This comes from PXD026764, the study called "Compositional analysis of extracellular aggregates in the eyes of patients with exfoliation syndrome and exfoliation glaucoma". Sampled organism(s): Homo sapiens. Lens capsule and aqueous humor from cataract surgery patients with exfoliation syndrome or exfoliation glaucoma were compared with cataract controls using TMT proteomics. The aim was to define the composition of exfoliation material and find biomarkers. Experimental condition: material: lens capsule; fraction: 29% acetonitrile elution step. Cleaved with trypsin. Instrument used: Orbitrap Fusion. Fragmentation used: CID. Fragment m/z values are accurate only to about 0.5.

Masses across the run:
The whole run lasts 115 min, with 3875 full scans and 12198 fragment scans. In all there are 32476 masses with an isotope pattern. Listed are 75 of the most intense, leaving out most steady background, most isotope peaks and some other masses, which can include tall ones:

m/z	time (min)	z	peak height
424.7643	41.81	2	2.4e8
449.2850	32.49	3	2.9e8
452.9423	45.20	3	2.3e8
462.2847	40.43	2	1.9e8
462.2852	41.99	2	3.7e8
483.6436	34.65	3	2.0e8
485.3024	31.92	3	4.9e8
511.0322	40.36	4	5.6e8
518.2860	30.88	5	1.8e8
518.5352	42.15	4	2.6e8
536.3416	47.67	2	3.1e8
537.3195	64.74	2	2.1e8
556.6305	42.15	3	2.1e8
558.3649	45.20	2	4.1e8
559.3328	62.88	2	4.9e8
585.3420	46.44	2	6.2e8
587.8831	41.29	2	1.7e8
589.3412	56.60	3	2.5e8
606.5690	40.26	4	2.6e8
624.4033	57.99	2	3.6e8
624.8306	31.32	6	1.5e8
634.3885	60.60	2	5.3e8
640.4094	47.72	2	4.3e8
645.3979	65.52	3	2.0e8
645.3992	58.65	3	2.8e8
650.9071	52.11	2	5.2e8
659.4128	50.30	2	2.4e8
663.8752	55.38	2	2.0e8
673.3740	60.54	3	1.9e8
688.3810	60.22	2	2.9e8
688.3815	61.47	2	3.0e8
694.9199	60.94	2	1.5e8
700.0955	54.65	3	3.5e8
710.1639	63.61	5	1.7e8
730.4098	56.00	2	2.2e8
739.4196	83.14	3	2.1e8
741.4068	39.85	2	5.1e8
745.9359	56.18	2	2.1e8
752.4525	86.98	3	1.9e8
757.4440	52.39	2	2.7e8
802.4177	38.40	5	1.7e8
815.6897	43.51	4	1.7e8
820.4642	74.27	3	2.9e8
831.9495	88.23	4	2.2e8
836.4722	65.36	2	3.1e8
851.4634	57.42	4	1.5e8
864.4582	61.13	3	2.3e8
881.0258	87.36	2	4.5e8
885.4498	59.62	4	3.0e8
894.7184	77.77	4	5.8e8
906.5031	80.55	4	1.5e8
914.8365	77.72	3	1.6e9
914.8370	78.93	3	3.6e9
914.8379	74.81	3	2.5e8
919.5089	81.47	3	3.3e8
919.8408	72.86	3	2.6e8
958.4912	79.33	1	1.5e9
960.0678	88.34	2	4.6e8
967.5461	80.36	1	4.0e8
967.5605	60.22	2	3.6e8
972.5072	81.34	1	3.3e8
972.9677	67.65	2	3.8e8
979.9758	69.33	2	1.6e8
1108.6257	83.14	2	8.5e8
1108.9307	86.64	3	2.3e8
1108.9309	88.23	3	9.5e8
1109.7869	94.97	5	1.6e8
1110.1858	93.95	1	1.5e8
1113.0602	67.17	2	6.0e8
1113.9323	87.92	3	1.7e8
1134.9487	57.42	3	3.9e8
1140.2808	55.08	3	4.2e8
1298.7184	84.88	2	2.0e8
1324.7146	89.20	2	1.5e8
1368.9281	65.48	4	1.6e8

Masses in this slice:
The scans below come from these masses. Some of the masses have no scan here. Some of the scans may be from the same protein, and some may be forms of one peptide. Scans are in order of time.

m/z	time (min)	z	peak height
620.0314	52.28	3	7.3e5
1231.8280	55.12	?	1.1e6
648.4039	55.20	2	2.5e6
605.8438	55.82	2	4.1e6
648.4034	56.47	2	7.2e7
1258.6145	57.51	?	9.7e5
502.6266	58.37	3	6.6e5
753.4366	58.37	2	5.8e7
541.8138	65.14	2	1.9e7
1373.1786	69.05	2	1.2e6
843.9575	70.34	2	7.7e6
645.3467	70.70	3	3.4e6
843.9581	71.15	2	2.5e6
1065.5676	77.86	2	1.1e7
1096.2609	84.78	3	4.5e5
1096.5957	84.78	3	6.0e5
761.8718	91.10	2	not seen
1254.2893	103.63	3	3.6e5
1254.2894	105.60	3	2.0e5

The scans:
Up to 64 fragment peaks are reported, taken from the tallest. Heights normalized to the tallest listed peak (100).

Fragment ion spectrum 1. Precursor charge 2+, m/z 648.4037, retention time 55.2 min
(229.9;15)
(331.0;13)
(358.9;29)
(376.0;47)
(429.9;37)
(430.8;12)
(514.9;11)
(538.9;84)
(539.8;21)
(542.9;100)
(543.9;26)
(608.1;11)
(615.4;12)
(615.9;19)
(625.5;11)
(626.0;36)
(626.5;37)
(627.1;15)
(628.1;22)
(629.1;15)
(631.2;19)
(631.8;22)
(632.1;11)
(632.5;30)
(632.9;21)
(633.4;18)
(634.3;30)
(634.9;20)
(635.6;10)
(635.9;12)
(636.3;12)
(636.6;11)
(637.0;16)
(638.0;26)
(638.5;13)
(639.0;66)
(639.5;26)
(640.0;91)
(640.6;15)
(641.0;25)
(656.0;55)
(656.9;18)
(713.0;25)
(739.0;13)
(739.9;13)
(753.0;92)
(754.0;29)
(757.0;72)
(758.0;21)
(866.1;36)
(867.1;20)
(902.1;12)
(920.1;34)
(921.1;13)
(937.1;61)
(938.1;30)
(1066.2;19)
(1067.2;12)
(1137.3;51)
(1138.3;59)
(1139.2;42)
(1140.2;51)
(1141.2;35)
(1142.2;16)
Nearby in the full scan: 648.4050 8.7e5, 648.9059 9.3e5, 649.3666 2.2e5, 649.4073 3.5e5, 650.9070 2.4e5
Annotation:
  376.0 y1+ +K[TMT6plex]
  538.9 y2+ +Y
  640.0 y3+ +T
  753.0 y4+ +L
  866.1 y5+ +L
  937.1 y6+ +A
  358.9 b1+ +[TMT6plex]-E
  429.9 b2+ +A
  542.9 b3+ +L
  656.0 b4+ +L
  757.0 b5+ +T
  920.1 b6+ +Y
  638.0 b4-H2O+
  739.0 b5-H2O+
  902.1 b6-H2O+
  514.9 a3+
  628.1 a4+
  639.0 prec-H2O++
  430.8 b2+ iso1
  539.8 y2+ iso1
  543.9 b3+ iso1
  656.9 b4+ iso1
  754.0 y4+ iso1
  758.0 b5+ iso1
  867.1 y5+ iso1
  921.1 b6+ iso1
  938.1 y6+ iso1
Shortlist:
1) [TMT6plex]-EALLTYK[TMT6plex]	95%
From: Carboxypeptidase A6 (CPA6, Q8N4T0)

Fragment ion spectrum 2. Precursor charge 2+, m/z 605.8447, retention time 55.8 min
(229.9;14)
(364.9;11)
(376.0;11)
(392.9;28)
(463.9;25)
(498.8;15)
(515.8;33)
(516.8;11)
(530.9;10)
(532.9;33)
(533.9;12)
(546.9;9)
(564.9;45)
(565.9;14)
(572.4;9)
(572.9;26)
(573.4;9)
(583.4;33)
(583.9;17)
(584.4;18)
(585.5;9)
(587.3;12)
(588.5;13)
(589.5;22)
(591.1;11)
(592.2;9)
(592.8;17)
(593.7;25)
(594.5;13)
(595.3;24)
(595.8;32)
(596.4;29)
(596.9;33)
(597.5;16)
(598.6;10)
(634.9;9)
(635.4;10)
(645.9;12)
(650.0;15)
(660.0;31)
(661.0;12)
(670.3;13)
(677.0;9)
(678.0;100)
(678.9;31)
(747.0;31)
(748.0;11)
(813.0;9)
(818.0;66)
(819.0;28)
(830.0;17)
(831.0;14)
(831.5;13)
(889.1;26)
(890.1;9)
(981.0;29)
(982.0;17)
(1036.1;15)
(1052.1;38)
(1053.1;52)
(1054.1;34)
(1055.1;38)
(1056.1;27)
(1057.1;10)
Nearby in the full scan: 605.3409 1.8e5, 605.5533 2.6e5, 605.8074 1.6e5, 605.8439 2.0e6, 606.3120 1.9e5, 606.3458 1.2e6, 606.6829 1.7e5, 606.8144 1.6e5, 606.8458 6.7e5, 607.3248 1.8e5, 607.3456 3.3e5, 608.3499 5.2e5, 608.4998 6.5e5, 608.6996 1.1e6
Annotation:
  532.9 y4+
  645.9 y5+ +I
  747.0 y6+ +T
  818.0 y7+ +A
  392.9 b1+ +[TMT6plex]-Y
  463.9 b2+ +A
  564.9 b3+ +T
  678.0 b4+ +I
  889.1 b6+ +PN
  1036.1 b7+ +F
  546.9 b3-H2O+
  660.0 b4-H2O+
  364.9 a1+
  596.9 prec-H2O++
  533.9 y4+ iso1
  565.9 b3+ iso1
  661.0 b4-H2O+ iso1
  678.9 b4+ iso1
  748.0 y6+ iso1
  819.0 y7+ iso1
  890.1 b6+ iso1
Shortlist:
1) [TMT6plex]-YATIPNFR	95%
From: Carboxypeptidase A6 (CPA6, Q8N4T0)

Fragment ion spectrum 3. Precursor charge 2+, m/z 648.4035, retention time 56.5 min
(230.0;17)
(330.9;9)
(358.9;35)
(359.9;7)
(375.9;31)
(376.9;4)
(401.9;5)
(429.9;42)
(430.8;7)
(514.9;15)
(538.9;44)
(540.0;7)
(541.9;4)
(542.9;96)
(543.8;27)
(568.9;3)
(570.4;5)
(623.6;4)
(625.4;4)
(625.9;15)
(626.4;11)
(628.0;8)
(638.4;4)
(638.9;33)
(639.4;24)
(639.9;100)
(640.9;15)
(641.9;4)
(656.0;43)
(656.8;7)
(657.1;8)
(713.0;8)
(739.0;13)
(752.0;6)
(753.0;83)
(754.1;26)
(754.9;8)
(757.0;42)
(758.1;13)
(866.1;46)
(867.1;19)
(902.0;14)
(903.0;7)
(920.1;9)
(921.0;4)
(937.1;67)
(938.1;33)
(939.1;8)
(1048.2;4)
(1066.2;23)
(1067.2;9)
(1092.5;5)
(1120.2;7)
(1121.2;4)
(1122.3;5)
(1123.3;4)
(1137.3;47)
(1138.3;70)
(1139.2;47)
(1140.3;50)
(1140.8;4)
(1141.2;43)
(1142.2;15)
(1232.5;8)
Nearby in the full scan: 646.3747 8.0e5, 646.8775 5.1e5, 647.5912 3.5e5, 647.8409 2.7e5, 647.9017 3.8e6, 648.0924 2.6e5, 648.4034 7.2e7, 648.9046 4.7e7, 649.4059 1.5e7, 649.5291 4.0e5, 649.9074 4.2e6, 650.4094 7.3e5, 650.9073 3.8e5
Same precursor as scan 1. Recurring here: that scan's b5+, b6+, y1+, y2+, y3+, y4+, y5+ and y6+.
Annotation:
  375.9 y1+ +K[TMT6plex]
  538.9 y2+ +Y
  639.9 y3+ +T
  753.0 y4+ +L
  866.1 y5+ +L
  937.1 y6+ +A
  358.9 b1+ +[TMT6plex]-E
  429.9 b2+ +A
  542.9 b3+ +L
  656.0 b4+ +L
  757.0 b5+ +T
  920.1 b6+ +Y
  739.0 b5-H2O+
  902.0 b6-H2O+
  330.9 a1+
  401.9 a2+
  514.9 a3+
  628.0 a4+
  638.9 prec-H2O++
  359.9 b1+ iso1
  430.8 b2+ iso1
  540.0 y2+ iso1
  543.8 b3+ iso1
  640.9 y3+ iso1
  656.8 b4+ iso1
  754.1 y4+ iso1
  758.1 b5+ iso1
  867.1 y5+ iso1
  903.0 b6-H2O+ iso1
  921.0 b6+ iso1
  938.1 y6+ iso1
Shortlist:
1) [TMT6plex]-EALLTYK[TMT6plex]	98%
From: Carboxypeptidase A6 (CPA6, Q8N4T0)

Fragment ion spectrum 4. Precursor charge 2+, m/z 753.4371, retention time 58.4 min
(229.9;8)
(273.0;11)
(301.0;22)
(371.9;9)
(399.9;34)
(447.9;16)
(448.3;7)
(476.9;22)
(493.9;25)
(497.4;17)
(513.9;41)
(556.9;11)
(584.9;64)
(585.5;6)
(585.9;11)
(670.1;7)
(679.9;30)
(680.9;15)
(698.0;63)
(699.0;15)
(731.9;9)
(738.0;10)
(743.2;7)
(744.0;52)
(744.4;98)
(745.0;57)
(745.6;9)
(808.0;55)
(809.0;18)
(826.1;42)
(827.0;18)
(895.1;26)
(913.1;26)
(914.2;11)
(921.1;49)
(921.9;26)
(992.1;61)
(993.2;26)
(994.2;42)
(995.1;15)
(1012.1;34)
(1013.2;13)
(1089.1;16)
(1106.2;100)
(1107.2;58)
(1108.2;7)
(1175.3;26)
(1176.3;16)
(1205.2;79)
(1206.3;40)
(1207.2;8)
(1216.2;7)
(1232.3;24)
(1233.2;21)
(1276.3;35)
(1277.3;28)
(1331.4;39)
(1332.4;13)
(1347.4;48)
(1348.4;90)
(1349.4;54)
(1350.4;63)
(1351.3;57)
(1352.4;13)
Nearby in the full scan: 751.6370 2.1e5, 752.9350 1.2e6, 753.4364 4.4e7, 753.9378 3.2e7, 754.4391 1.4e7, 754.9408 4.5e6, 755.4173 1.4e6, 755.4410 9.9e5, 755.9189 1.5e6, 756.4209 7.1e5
Annotation:
  493.9 y4+
  679.9 y6+ +SV
  808.0 y7+ +Q
  921.1 y8+ +L
  992.1 y9+ +A
  1106.2 y10+ +N
  1205.2 y11+ +V
  301.0 b1+ +[TMT6plex]-A
  399.9 b2+ +V
  513.9 b3+ +N
  584.9 b4+ +A
  698.0 b5+ +L
  826.1 b6+ +Q
  913.1 b7+ +S
  1012.1 b8+ +V
  1175.3 b9+ +Y
  1232.3 b10+ +G
  1331.4 b11+ +V
  476.9 y4-NH3+
  1089.1 y10-NH3+
  895.1 b7-H2O+
  994.2 b8-H2O+
  371.9 a2+
  556.9 a4+
  670.1 a5+
  744.0 prec-H2O++
  745.0 prec-NH3++
  699.0 b5+ iso1
  809.0 y7+ iso1
  827.0 b6+ iso1
  914.2 b7+ iso1
  921.9 y8+ iso1
  993.2 y9+ iso1
  1013.2 b8+ iso1
  1107.2 y10+ iso1
  1176.3 b9+ iso1
  1206.3 y11+ iso1
  1233.2 b10+ iso1
  1332.4 b11+ iso1
Shortlist:
1) [TMT6plex]-AVNALQSVYGVR	99%
From: Carboxypeptidase A6 (CPA6, Q8N4T0)

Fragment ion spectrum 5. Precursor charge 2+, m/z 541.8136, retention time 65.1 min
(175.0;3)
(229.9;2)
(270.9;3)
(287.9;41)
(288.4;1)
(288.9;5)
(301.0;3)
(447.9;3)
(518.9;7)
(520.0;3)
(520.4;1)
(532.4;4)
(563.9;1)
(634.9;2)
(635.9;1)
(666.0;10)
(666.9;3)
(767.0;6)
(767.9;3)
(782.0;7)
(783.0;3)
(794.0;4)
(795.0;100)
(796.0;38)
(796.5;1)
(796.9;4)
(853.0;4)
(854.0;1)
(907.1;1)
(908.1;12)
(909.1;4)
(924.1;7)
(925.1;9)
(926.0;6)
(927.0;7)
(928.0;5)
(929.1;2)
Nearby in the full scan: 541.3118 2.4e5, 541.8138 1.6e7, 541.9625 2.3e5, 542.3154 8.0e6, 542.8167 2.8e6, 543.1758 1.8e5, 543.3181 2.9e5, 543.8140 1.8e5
Annotation:
  175.0 y1+ +R
  287.9 y2+ +L
  634.9 y5+ +AFE
  782.0 y6+ +F
  301.0 b1+ +[TMT6plex]-A
  447.9 b2+ +F
  518.9 b3+ +A
  666.0 b4+ +F
  795.0 b5+ +E
  908.1 b6+ +L
  270.9 y2-NH3+
  532.4 prec-H2O++
  520.0 b3+ iso1
  635.9 y5+ iso1
  666.9 b4+ iso1
  783.0 y6+ iso1
  796.0 b5+ iso1
  909.1 b6+ iso1
Shortlist:
1) [TMT6plex]-AFAFELR	95%
From: Carboxypeptidase A6 (CPA6, Q8N4T0)

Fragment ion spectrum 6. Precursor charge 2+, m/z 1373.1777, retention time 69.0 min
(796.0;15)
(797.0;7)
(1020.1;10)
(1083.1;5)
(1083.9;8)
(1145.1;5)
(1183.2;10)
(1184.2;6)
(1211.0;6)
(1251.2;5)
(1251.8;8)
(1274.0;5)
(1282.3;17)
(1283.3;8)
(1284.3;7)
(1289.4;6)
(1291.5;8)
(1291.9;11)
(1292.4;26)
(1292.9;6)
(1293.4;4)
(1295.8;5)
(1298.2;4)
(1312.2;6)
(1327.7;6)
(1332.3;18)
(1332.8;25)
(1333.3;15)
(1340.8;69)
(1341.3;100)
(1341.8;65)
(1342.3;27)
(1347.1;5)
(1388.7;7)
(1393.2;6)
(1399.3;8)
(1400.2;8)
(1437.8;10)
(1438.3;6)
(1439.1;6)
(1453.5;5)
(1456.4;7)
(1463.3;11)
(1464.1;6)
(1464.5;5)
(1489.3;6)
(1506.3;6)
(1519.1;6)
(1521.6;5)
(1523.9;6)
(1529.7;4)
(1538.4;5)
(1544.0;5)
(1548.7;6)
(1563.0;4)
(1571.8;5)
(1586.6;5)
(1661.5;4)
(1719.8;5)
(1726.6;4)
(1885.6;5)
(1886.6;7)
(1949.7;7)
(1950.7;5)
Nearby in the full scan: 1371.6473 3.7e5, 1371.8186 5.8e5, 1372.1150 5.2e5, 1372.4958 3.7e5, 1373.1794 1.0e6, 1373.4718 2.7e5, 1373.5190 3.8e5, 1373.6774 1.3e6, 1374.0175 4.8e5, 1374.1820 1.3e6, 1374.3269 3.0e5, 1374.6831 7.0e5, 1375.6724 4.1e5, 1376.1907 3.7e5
Annotation:
  796.0 y4+
  1145.1 y7+ +SM[Oxidation]D
  1289.4 y9+ +GS
  1463.3 y11+ +SS
  1020.1 b8+
  1183.2 b9+ +Y
  1282.3 b10+ +V
  1456.4 b12+ +SS
  1949.7 b17+
  1438.3 b12-H2O+
  797.0 y4+ iso1
  1184.2 b9+ iso1
  1283.3 b10+ iso1
  1950.7 b17+ iso1
Shortlist:
1) [TMT6plex]-YGPASTTLYVSSGSSM[Oxidation]DWAYK[TMT6plex]	35%
From: Carboxypeptidase A6 (CPA6, Q8N4T0), if the peptide is right

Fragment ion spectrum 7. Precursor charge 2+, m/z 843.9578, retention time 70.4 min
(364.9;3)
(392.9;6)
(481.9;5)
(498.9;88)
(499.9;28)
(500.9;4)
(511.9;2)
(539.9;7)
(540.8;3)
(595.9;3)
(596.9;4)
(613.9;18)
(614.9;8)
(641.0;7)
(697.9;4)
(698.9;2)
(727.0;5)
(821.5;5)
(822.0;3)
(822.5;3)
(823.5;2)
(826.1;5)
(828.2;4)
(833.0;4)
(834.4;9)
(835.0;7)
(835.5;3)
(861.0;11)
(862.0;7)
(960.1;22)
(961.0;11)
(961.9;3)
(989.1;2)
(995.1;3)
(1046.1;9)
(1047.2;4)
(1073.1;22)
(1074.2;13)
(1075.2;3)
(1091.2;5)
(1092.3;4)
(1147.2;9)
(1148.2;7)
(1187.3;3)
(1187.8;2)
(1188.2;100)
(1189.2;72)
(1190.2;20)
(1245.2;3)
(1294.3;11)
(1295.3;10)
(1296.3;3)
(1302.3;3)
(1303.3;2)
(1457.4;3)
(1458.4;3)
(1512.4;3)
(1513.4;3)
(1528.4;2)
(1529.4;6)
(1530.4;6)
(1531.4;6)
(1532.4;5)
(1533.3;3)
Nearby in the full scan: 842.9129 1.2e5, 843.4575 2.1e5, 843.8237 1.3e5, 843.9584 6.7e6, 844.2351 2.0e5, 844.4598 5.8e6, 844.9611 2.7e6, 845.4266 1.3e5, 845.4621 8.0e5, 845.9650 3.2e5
Annotation:
  498.9 y5+
  613.9 y6+ +N[Deamidated]
  727.0 y7+ +I
  826.1 y8+ +V
  989.1 y9+ +Y
  1046.1 y10+ +G
  1147.2 y11+ +T
  1294.3 y12+ +F
  392.9 b1+ +[TMT6plex]-Y
  539.9 b2+ +F
  641.0 b3+ +T
  697.9 b4+ +G
  861.0 b5+ +Y
  960.1 b6+ +V
  1073.1 b7+ +I
  1188.2 b8+ +N[Deamidated]
  1245.2 b9+ +G
  1302.3 b10+ +G
  1512.4 b12+ +PI
  481.9 y5-NH3+
  595.9 y6-H2O+
  596.9 y6-NH3+
  364.9 a1+
  511.9 a2+
  833.0 a5+
  499.9 y5+ iso1
  540.8 b2+ iso1
  614.9 y6+ iso1
  862.0 b5+ iso1
  961.0 b6+ iso1
  1047.2 y10+ iso1
  1074.2 b7+ iso1
  1148.2 y11+ iso1
  1189.2 b8+ iso1
  1295.3 y12+ iso1
  1303.3 b10+ iso1
  1513.4 b12+ iso1
Shortlist:
1) [TMT6plex]-YFTGYVIN[Deamidated]GGPIR	98%
From: Beta-1,3-galactosyltransferase 1 (B3GALT1, Q9Y5Z6)

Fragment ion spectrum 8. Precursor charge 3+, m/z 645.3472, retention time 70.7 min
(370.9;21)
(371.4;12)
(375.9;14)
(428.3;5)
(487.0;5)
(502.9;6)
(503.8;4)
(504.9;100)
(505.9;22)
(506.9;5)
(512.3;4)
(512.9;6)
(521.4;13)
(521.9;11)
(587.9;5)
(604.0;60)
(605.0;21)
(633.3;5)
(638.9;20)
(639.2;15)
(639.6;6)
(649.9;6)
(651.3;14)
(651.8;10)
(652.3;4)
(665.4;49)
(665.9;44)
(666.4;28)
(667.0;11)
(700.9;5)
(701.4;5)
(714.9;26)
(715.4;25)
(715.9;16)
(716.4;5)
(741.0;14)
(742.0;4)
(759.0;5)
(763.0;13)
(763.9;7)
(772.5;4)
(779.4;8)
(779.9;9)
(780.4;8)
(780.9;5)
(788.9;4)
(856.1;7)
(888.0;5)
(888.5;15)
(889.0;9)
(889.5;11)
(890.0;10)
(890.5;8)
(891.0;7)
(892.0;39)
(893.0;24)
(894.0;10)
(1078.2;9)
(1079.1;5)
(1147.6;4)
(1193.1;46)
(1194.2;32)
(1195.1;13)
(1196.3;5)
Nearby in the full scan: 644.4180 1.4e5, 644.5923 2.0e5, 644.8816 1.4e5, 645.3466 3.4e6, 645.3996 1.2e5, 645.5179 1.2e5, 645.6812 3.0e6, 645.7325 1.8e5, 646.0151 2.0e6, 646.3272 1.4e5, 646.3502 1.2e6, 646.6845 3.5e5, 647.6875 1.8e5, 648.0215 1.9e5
Annotation:
  375.9 y1+ +K[TMT6plex]
  504.9 y2+ +E
  604.0 y3+ +V
  741.0 y4+ +H
  370.9 y4++
  856.1 y5+ +D
  428.3 y5++
  521.4 y6++ +W
  772.5 y10++
  502.9 b2+ +[TMT6plex]-C[Carbamidomethyl]I
  649.9 b3+ +F
  763.0 b4+ +L
  892.0 b5+ +E
  1078.2 b6+ +W
  1193.1 b7+ +D
  665.4 b8++ +H
  714.9 b9++ +V
  779.9 b10++ +E
  487.0 y2-H2O+
  587.9 b7-H2O++
  639.2 prec-H2O+++
  505.9 y2+ iso1
  605.0 y3+ iso1
  742.0 y4+ iso1
  763.9 b4+ iso1
  893.0 b5+ iso1
  1079.1 b6+ iso1
  1194.2 b7+ iso1
Shortlist:
1) [TMT6plex]-C[Carbamidomethyl]IFLEWDHVEK[TMT6plex]	99%
From: Leucine-rich glioma-inactivated protein 1 (LGI1, O95970)

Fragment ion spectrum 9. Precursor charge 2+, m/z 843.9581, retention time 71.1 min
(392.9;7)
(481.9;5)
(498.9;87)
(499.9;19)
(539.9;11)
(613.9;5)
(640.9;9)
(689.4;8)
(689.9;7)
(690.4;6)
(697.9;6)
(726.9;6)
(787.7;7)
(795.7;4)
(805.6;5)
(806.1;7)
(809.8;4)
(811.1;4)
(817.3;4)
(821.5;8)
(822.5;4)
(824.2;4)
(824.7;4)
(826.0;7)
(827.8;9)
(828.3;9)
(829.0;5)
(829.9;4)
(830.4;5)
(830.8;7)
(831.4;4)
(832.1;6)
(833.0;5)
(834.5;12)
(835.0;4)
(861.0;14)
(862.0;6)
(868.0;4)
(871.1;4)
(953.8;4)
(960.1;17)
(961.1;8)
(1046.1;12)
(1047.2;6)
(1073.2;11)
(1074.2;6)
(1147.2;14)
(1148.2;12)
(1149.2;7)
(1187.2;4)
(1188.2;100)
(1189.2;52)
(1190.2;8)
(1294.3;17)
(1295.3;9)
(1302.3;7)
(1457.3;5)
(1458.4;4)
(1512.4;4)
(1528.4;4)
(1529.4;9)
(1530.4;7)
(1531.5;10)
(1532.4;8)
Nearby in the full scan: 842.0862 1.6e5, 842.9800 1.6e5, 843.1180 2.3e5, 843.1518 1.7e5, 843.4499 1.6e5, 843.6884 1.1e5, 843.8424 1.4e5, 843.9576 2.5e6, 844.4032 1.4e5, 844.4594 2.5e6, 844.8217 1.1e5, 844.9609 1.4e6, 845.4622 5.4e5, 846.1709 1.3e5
Same precursor as scan 7. Shared peaks include that scan's b8+, b10+, b12+, y5+, y6+, y10+, y11+ and y12+.
Annotation:
  498.9 y5+
  613.9 y6+ +N[Deamidated]
  1046.1 y10+
  1147.2 y11+ +T
  1294.3 y12+ +F
  392.9 b1+ +[TMT6plex]-Y
  539.9 b2+ +F
  640.9 b3+ +T
  697.9 b4+ +G
  861.0 b5+ +Y
  960.1 b6+ +V
  1073.2 b7+ +I
  1188.2 b8+ +N[Deamidated]
  1302.3 b10+ +GG
  1512.4 b12+ +PI
  481.9 y5-NH3+
  834.5 prec-H2O++
  499.9 y5+ iso1
  862.0 b5+ iso1
  961.1 b6+ iso1
  1047.2 y10+ iso1
  1074.2 b7+ iso1
  1148.2 y11+ iso1
  1189.2 b8+ iso1
  1295.3 y12+ iso1
Shortlist:
1) [TMT6plex]-YFTGYVIN[Deamidated]GGPIR	99%
From: Beta-1,3-galactosyltransferase 1 (B3GALT1, Q9Y5Z6)

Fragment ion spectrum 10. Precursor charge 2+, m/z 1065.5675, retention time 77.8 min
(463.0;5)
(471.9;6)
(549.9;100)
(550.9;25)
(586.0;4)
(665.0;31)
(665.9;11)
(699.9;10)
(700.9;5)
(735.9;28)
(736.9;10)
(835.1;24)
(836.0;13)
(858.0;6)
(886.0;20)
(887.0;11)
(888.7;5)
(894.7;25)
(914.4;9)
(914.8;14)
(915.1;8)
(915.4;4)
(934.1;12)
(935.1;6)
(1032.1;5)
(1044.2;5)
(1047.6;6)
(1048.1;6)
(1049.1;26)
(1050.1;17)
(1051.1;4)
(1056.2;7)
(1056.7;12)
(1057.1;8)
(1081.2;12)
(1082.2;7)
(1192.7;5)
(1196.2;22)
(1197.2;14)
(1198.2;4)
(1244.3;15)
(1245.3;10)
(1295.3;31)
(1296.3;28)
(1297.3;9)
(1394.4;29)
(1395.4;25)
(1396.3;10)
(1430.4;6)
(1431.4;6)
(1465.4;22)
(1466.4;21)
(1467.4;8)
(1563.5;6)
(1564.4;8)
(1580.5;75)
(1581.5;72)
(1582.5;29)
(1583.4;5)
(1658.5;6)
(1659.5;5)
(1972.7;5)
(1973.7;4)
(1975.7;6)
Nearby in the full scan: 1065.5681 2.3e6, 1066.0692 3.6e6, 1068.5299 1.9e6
Annotation:
  463.0 y2+ +SK[TMT6plex]
  549.9 y3+ +S
  665.0 y4+ +D
  735.9 y5+ +A
  835.1 y6+ +V
  934.1 y7+ +V
  1081.2 y8+ +F
  1244.3 y9+ +Y
  1430.4 y10+ +W
  1658.5 y12+ +NN
  471.9 b2+ +[TMT6plex]-IE
  586.0 b3+ +N
  699.9 b4+ +N
  886.0 b5+ +W
  1049.1 b6+ +Y
  1196.2 b7+ +F
  1295.3 b8+ +V
  1394.4 b9+ +V
  1465.4 b10+ +A
  1580.5 b11+ +D
  1032.1 b6-NH3+
  1563.5 b11-NH3+
  858.0 a5+
  1056.2 prec-H2O++
  550.9 y3+ iso1
  665.9 y4+ iso1
  700.9 b4+ iso1
  736.9 y5+ iso1
  836.0 y6+ iso1
  887.0 b5+ iso1
  935.1 y7+ iso1
  1050.1 b6+ iso1
  1082.2 y8+ iso1
  1197.2 b7+ iso1
  1245.3 y9+ iso1
  1296.3 b8+ iso1
  1395.4 b9+ iso1
  1431.4 y10+ iso1
  1466.4 b10+ iso1
  1581.5 b11+ iso1
  1659.5 y12+ iso1
Shortlist:
1) [TMT6plex]-IENNWYFVVADSSK[TMT6plex]	99%
From: Leucine-rich glioma-inactivated protein 1 (LGI1, O95970)

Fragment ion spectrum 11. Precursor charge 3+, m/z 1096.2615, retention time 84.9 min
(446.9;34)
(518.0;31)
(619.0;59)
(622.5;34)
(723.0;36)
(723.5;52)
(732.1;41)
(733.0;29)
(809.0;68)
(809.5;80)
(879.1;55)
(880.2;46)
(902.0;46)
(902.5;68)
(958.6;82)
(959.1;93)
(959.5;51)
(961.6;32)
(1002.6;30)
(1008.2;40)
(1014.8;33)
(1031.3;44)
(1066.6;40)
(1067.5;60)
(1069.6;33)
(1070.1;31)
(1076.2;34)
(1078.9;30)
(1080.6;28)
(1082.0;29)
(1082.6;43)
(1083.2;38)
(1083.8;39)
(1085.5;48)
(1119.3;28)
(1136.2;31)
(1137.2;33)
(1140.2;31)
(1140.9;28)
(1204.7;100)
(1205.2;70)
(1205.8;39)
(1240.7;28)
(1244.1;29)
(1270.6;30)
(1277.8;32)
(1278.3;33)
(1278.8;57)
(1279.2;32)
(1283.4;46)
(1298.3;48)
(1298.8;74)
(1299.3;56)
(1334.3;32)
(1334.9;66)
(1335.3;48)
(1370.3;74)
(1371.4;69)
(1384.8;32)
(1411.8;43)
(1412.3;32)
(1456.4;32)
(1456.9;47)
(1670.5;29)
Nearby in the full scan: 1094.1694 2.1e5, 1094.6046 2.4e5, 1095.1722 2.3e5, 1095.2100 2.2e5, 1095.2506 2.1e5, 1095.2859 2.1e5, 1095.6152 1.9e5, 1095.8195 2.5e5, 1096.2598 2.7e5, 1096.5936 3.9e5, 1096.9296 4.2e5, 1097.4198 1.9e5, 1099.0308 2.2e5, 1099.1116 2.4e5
Annotation:
  446.9 y2+ +AK[TMT6plex]
  518.0 y3+ +A
  619.0 y4+ +T
  732.1 y5+ +L
  879.1 y6+ +F
  1008.2 y7+ +E
  1136.2 y8+ +Q
  1283.4 y9+ +F
  1370.3 y10+ +S
  902.5 b13++
  959.1 b14++ +I
  1002.6 b15++ +S
  1076.2 b16++ +F
  1140.2 b17++ +Q
  1204.7 b18++ +E
  1278.3 b19++ +F
  1334.9 b20++ +L
  1384.8 b21++ +T
  1456.4 b23++ +AA
  1119.3 y8-NH3+
  1371.4 y10+ iso1
Shortlist:
1) [TMT6plex]-K[TMT6plex]LISEVDSDGDGEISFQEFLTAAK[TMT6plex]	99%
From: Calmodulin-like protein 5 (CALML5, Q9NZT1), a common contaminant

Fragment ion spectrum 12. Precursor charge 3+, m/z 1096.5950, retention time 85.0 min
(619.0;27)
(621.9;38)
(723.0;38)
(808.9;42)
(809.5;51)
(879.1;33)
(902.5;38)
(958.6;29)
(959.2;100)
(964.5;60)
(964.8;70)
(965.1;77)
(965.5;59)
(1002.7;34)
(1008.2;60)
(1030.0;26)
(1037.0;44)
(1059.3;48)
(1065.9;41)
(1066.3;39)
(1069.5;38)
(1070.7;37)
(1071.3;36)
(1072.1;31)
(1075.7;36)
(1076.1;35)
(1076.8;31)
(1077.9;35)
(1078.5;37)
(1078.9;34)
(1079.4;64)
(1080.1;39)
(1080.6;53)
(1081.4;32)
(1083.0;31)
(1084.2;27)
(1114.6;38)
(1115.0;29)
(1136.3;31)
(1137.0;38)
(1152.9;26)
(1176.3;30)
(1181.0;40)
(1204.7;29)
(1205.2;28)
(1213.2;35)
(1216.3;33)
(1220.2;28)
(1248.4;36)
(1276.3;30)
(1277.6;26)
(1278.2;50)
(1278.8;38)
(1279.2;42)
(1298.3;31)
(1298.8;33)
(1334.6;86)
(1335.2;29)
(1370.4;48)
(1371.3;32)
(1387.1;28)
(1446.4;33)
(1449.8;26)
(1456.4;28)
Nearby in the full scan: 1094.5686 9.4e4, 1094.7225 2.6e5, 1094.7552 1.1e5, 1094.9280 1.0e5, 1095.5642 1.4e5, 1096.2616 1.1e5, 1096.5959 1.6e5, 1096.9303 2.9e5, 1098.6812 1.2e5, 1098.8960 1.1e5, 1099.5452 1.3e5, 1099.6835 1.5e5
Annotation:
  619.0 y4+
  879.1 y6+ +FL
  1008.2 y7+ +E
  1136.3 y8+ +Q
  1370.4 y10+ +SF
  1080.1 y18++
  902.5 b13++
  959.2 b14++ +I
  1002.7 b15++ +S
  1075.7 b16++ +F
  1204.7 b18++ +QE
  1278.2 b19++ +F
  1334.6 b20++ +L
  1456.4 b23++ +TAA
  1371.3 y10+ iso1
Shortlist:
1) [TMT6plex]-K[TMT6plex]LISEVDSDGDGEISFQEFLTAAK[TMT6plex] with an M+1 precursor	99%
From: Calmodulin-like protein 5 (CALML5, Q9NZT1), a common contaminant

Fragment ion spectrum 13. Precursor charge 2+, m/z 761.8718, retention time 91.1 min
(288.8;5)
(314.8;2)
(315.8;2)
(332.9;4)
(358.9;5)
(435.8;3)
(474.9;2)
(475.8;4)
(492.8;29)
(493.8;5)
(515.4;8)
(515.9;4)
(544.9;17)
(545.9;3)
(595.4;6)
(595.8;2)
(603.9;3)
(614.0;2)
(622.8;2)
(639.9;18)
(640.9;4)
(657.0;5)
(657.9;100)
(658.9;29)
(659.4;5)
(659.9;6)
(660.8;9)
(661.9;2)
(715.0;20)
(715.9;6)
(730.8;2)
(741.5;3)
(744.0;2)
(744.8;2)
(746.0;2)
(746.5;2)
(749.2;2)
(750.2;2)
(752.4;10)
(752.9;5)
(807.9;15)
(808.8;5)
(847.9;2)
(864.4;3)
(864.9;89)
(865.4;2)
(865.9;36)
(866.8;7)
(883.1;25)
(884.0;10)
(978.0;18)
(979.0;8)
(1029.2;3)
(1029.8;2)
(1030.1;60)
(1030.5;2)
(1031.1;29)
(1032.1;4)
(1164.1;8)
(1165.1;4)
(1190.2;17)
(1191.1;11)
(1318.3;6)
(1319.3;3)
Annotation:
  332.9 y2+ +QW
  492.8 y3+ +C[Carbamidomethyl]
  639.9 y4+ +F
  807.9 y6+ +PA
  864.9 y7+ +G
  978.0 y8+ +I
  1164.1 y9+ +W
  358.9 b1+ +[TMT6plex]-E
  544.9 b2+ +W
  657.9 b3+ +I
  715.0 b4+ +G
  883.1 b6+ +PA
  1030.1 b7+ +F
  1190.2 b8+ +C[Carbamidomethyl]
  1318.3 b9+ +Q
  314.8 y2-H2O+
  474.9 y3-H2O+
  475.8 y3-NH3+
  752.4 prec-H2O++
  493.8 y3+ iso1
  545.9 b2+ iso1
  640.9 y4+ iso1
  658.9 b3+ iso1
  715.9 b4+ iso1
  808.8 y6+ iso1
  884.0 b6+ iso1
  979.0 y8+ iso1
  1165.1 y9+ iso1
  1191.1 b8+ iso1
  1319.3 b9+ iso1
Shortlist:
1) [TMT6plex]-EWIGPAFC[Carbamidomethyl]QW	99%
From: Carboxypeptidase A6 (CPA6, Q8N4T0)

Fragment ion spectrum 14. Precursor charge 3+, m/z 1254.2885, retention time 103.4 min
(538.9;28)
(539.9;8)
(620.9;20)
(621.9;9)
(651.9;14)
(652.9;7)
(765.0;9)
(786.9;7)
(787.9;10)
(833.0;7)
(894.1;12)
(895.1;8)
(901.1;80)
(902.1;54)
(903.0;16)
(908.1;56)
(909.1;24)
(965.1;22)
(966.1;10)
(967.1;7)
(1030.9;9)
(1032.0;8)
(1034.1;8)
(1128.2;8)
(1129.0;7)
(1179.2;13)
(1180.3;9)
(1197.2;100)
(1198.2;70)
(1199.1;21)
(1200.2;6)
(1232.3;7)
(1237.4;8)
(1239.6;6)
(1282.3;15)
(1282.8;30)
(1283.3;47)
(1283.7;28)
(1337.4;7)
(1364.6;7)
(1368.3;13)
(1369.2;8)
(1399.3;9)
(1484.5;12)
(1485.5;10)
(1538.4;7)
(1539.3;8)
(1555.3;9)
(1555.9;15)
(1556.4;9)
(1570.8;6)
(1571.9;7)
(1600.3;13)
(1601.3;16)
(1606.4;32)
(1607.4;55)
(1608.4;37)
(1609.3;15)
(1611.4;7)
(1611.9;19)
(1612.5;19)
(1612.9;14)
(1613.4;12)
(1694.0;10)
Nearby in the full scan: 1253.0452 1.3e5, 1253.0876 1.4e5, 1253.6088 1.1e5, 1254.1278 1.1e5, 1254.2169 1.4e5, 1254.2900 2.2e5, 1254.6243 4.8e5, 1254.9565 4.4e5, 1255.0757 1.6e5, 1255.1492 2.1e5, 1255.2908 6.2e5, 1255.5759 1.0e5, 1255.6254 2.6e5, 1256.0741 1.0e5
Annotation:
  538.9 y2+ +YK[TMT6plex]
  651.9 y3+ +I
  765.0 y4+ +L
  894.1 y5+ +E
  965.1 y6+ +A
  1179.2 y8+ +DV
  1337.4 y10+ +SA
  1484.5 y11+ +F
  1282.8 y21++
  1570.8 y26++
  620.9 b3+ +[TMT6plex]-DLY
  833.0 b5+ +PD
  1034.1 b7+ +SN
  1197.2 b8+ +Y
  1538.4 b11+ +PPF
  1555.3 b26++
  1611.9 b27++ +I
  1232.3 y9-H2O+
  539.9 y2+ iso1
  621.9 b3+ iso1
  652.9 y3+ iso1
  895.1 y5+ iso1
  966.1 y6+ iso1
  1180.3 y8+ iso1
  1198.2 b8+ iso1
  1485.5 y11+ iso1
  1539.3 b11+ iso1
Shortlist:
1) [TMT6plex]-DLYPDSNYPPFC[Carbamidomethyl]SGTGYIFSADVAELIYK[TMT6plex]	99%
From: Beta-1,3-galactosyltransferase 1 (B3GALT1, Q9Y5Z6)

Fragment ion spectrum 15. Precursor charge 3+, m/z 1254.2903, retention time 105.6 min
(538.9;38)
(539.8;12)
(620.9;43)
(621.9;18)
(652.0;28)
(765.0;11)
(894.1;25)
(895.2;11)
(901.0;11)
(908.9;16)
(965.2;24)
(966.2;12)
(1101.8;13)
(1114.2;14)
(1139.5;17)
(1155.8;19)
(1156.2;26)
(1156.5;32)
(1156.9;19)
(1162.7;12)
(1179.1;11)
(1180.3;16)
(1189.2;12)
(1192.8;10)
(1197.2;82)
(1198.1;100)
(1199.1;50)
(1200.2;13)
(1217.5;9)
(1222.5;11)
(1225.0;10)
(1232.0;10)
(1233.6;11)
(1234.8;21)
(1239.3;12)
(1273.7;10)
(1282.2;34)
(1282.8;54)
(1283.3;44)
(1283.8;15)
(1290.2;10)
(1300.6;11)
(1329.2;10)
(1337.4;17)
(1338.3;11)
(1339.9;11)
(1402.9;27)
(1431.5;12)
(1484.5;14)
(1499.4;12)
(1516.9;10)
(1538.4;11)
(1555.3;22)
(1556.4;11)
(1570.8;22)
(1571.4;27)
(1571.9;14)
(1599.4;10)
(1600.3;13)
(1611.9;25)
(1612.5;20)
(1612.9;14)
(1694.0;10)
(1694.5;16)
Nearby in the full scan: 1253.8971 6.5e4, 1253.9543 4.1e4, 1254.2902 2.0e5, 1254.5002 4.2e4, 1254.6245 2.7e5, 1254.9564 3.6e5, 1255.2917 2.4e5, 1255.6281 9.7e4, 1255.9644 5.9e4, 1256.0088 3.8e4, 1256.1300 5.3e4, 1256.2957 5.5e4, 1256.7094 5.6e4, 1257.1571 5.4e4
The same precursor as scan 14, but 2 min later. Shared peaks include that scan's y3+, y4+, y5+, y6+, y10+, y11+, y21++ and y26++.
Annotation:
  538.9 y2+ +YK[TMT6plex]
  652.0 y3+ +I
  765.0 y4+ +L
  894.1 y5+ +E
  965.2 y6+ +A
  1337.4 y10+
  1484.5 y11+ +F
  1233.6 y20++
  1282.8 y21++ +P
  1570.8 y26++
  620.9 b3+ +[TMT6plex]-DLY
  1197.2 b8+
  1538.4 b11+ +PPF
  1555.3 b26++
  1611.9 b27++ +I
  1339.9 b22-H2O++
  539.8 y2+ iso1
  621.9 b3+ iso1
  895.2 y5+ iso1
  966.2 y6+ iso1
  1338.3 y10+ iso1
Shortlist:
1) [TMT6plex]-DLYPDSNYPPFC[Carbamidomethyl]SGTGYIFSADVAELIYK[TMT6plex]	90%
From: Beta-1,3-galactosyltransferase 1 (B3GALT1, Q9Y5Z6)

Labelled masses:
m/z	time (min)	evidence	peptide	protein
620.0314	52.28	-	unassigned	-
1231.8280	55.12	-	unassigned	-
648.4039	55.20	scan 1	[TMT6plex]-EALLTYK[TMT6plex]	CPA6
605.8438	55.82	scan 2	[TMT6plex]-YATIPNFR	CPA6
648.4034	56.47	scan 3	[TMT6plex]-EALLTYK[TMT6plex]	CPA6
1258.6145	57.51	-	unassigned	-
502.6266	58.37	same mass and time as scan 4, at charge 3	[TMT6plex]-AVNALQSVYGVR	CPA6
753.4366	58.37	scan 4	[TMT6plex]-AVNALQSVYGVR	CPA6
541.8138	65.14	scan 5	[TMT6plex]-AFAFELR	CPA6
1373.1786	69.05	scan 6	[TMT6plex]-YGPASTTLYVSSGSSM[Oxidation]DWAYK[TMT6plex] (only a guess)	CPA6, if the peptide is right
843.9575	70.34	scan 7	[TMT6plex]-YFTGYVIN[Deamidated]GGPIR	B3GALT1
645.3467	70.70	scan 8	[TMT6plex]-C[Carbamidomethyl]IFLEWDHVEK[TMT6plex]	LGI1
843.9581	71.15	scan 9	[TMT6plex]-YFTGYVIN[Deamidated]GGPIR	B3GALT1
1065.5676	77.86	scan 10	[TMT6plex]-IENNWYFVVADSSK[TMT6plex]	LGI1
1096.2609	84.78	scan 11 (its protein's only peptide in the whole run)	[TMT6plex]-K[TMT6plex]LISEVDSDGDGEISFQEFLTAAK[TMT6plex]	CALML5, a contaminant (rests on one peptide)
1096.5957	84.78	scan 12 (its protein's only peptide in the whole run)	[TMT6plex]-K[TMT6plex]LISEVDSDGDGEISFQEFLTAAK[TMT6plex] with an M+1 precursor	CALML5, a contaminant (rests on one peptide)
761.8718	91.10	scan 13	[TMT6plex]-EWIGPAFC[Carbamidomethyl]QW	CPA6
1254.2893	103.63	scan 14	[TMT6plex]-DLYPDSNYPPFC[Carbamidomethyl]SGTGYIFSADVAELIYK[TMT6plex]	B3GALT1
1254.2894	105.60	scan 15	[TMT6plex]-DLYPDSNYPPFC[Carbamidomethyl]SGTGYIFSADVAELIYK[TMT6plex]	B3GALT1

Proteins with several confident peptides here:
- Scans 1, 2, 3, 4, 5 and 13: 5 peptides of Carboxypeptidase A6 (CPA6, Q8N4T0). These scans cover residues 199-208, 212-218, 338-345, 354-365 and 394-400 of its 437 residues. Scan 6 may belong here too.
- Scans 7, 9, 14 and 15: 2 peptides of Beta-1,3-galactosyltransferase 1 (B3GALT1, Q9Y5Z6). These scans cover residues 202-214 and 225-253 of its 326 residues.
- Scans 8 and 10: 2 peptides of Leucine-rich glioma-inactivated protein 1 (LGI1, O95970). These scans cover residues 260-270 and 340-353 of its 557 residues.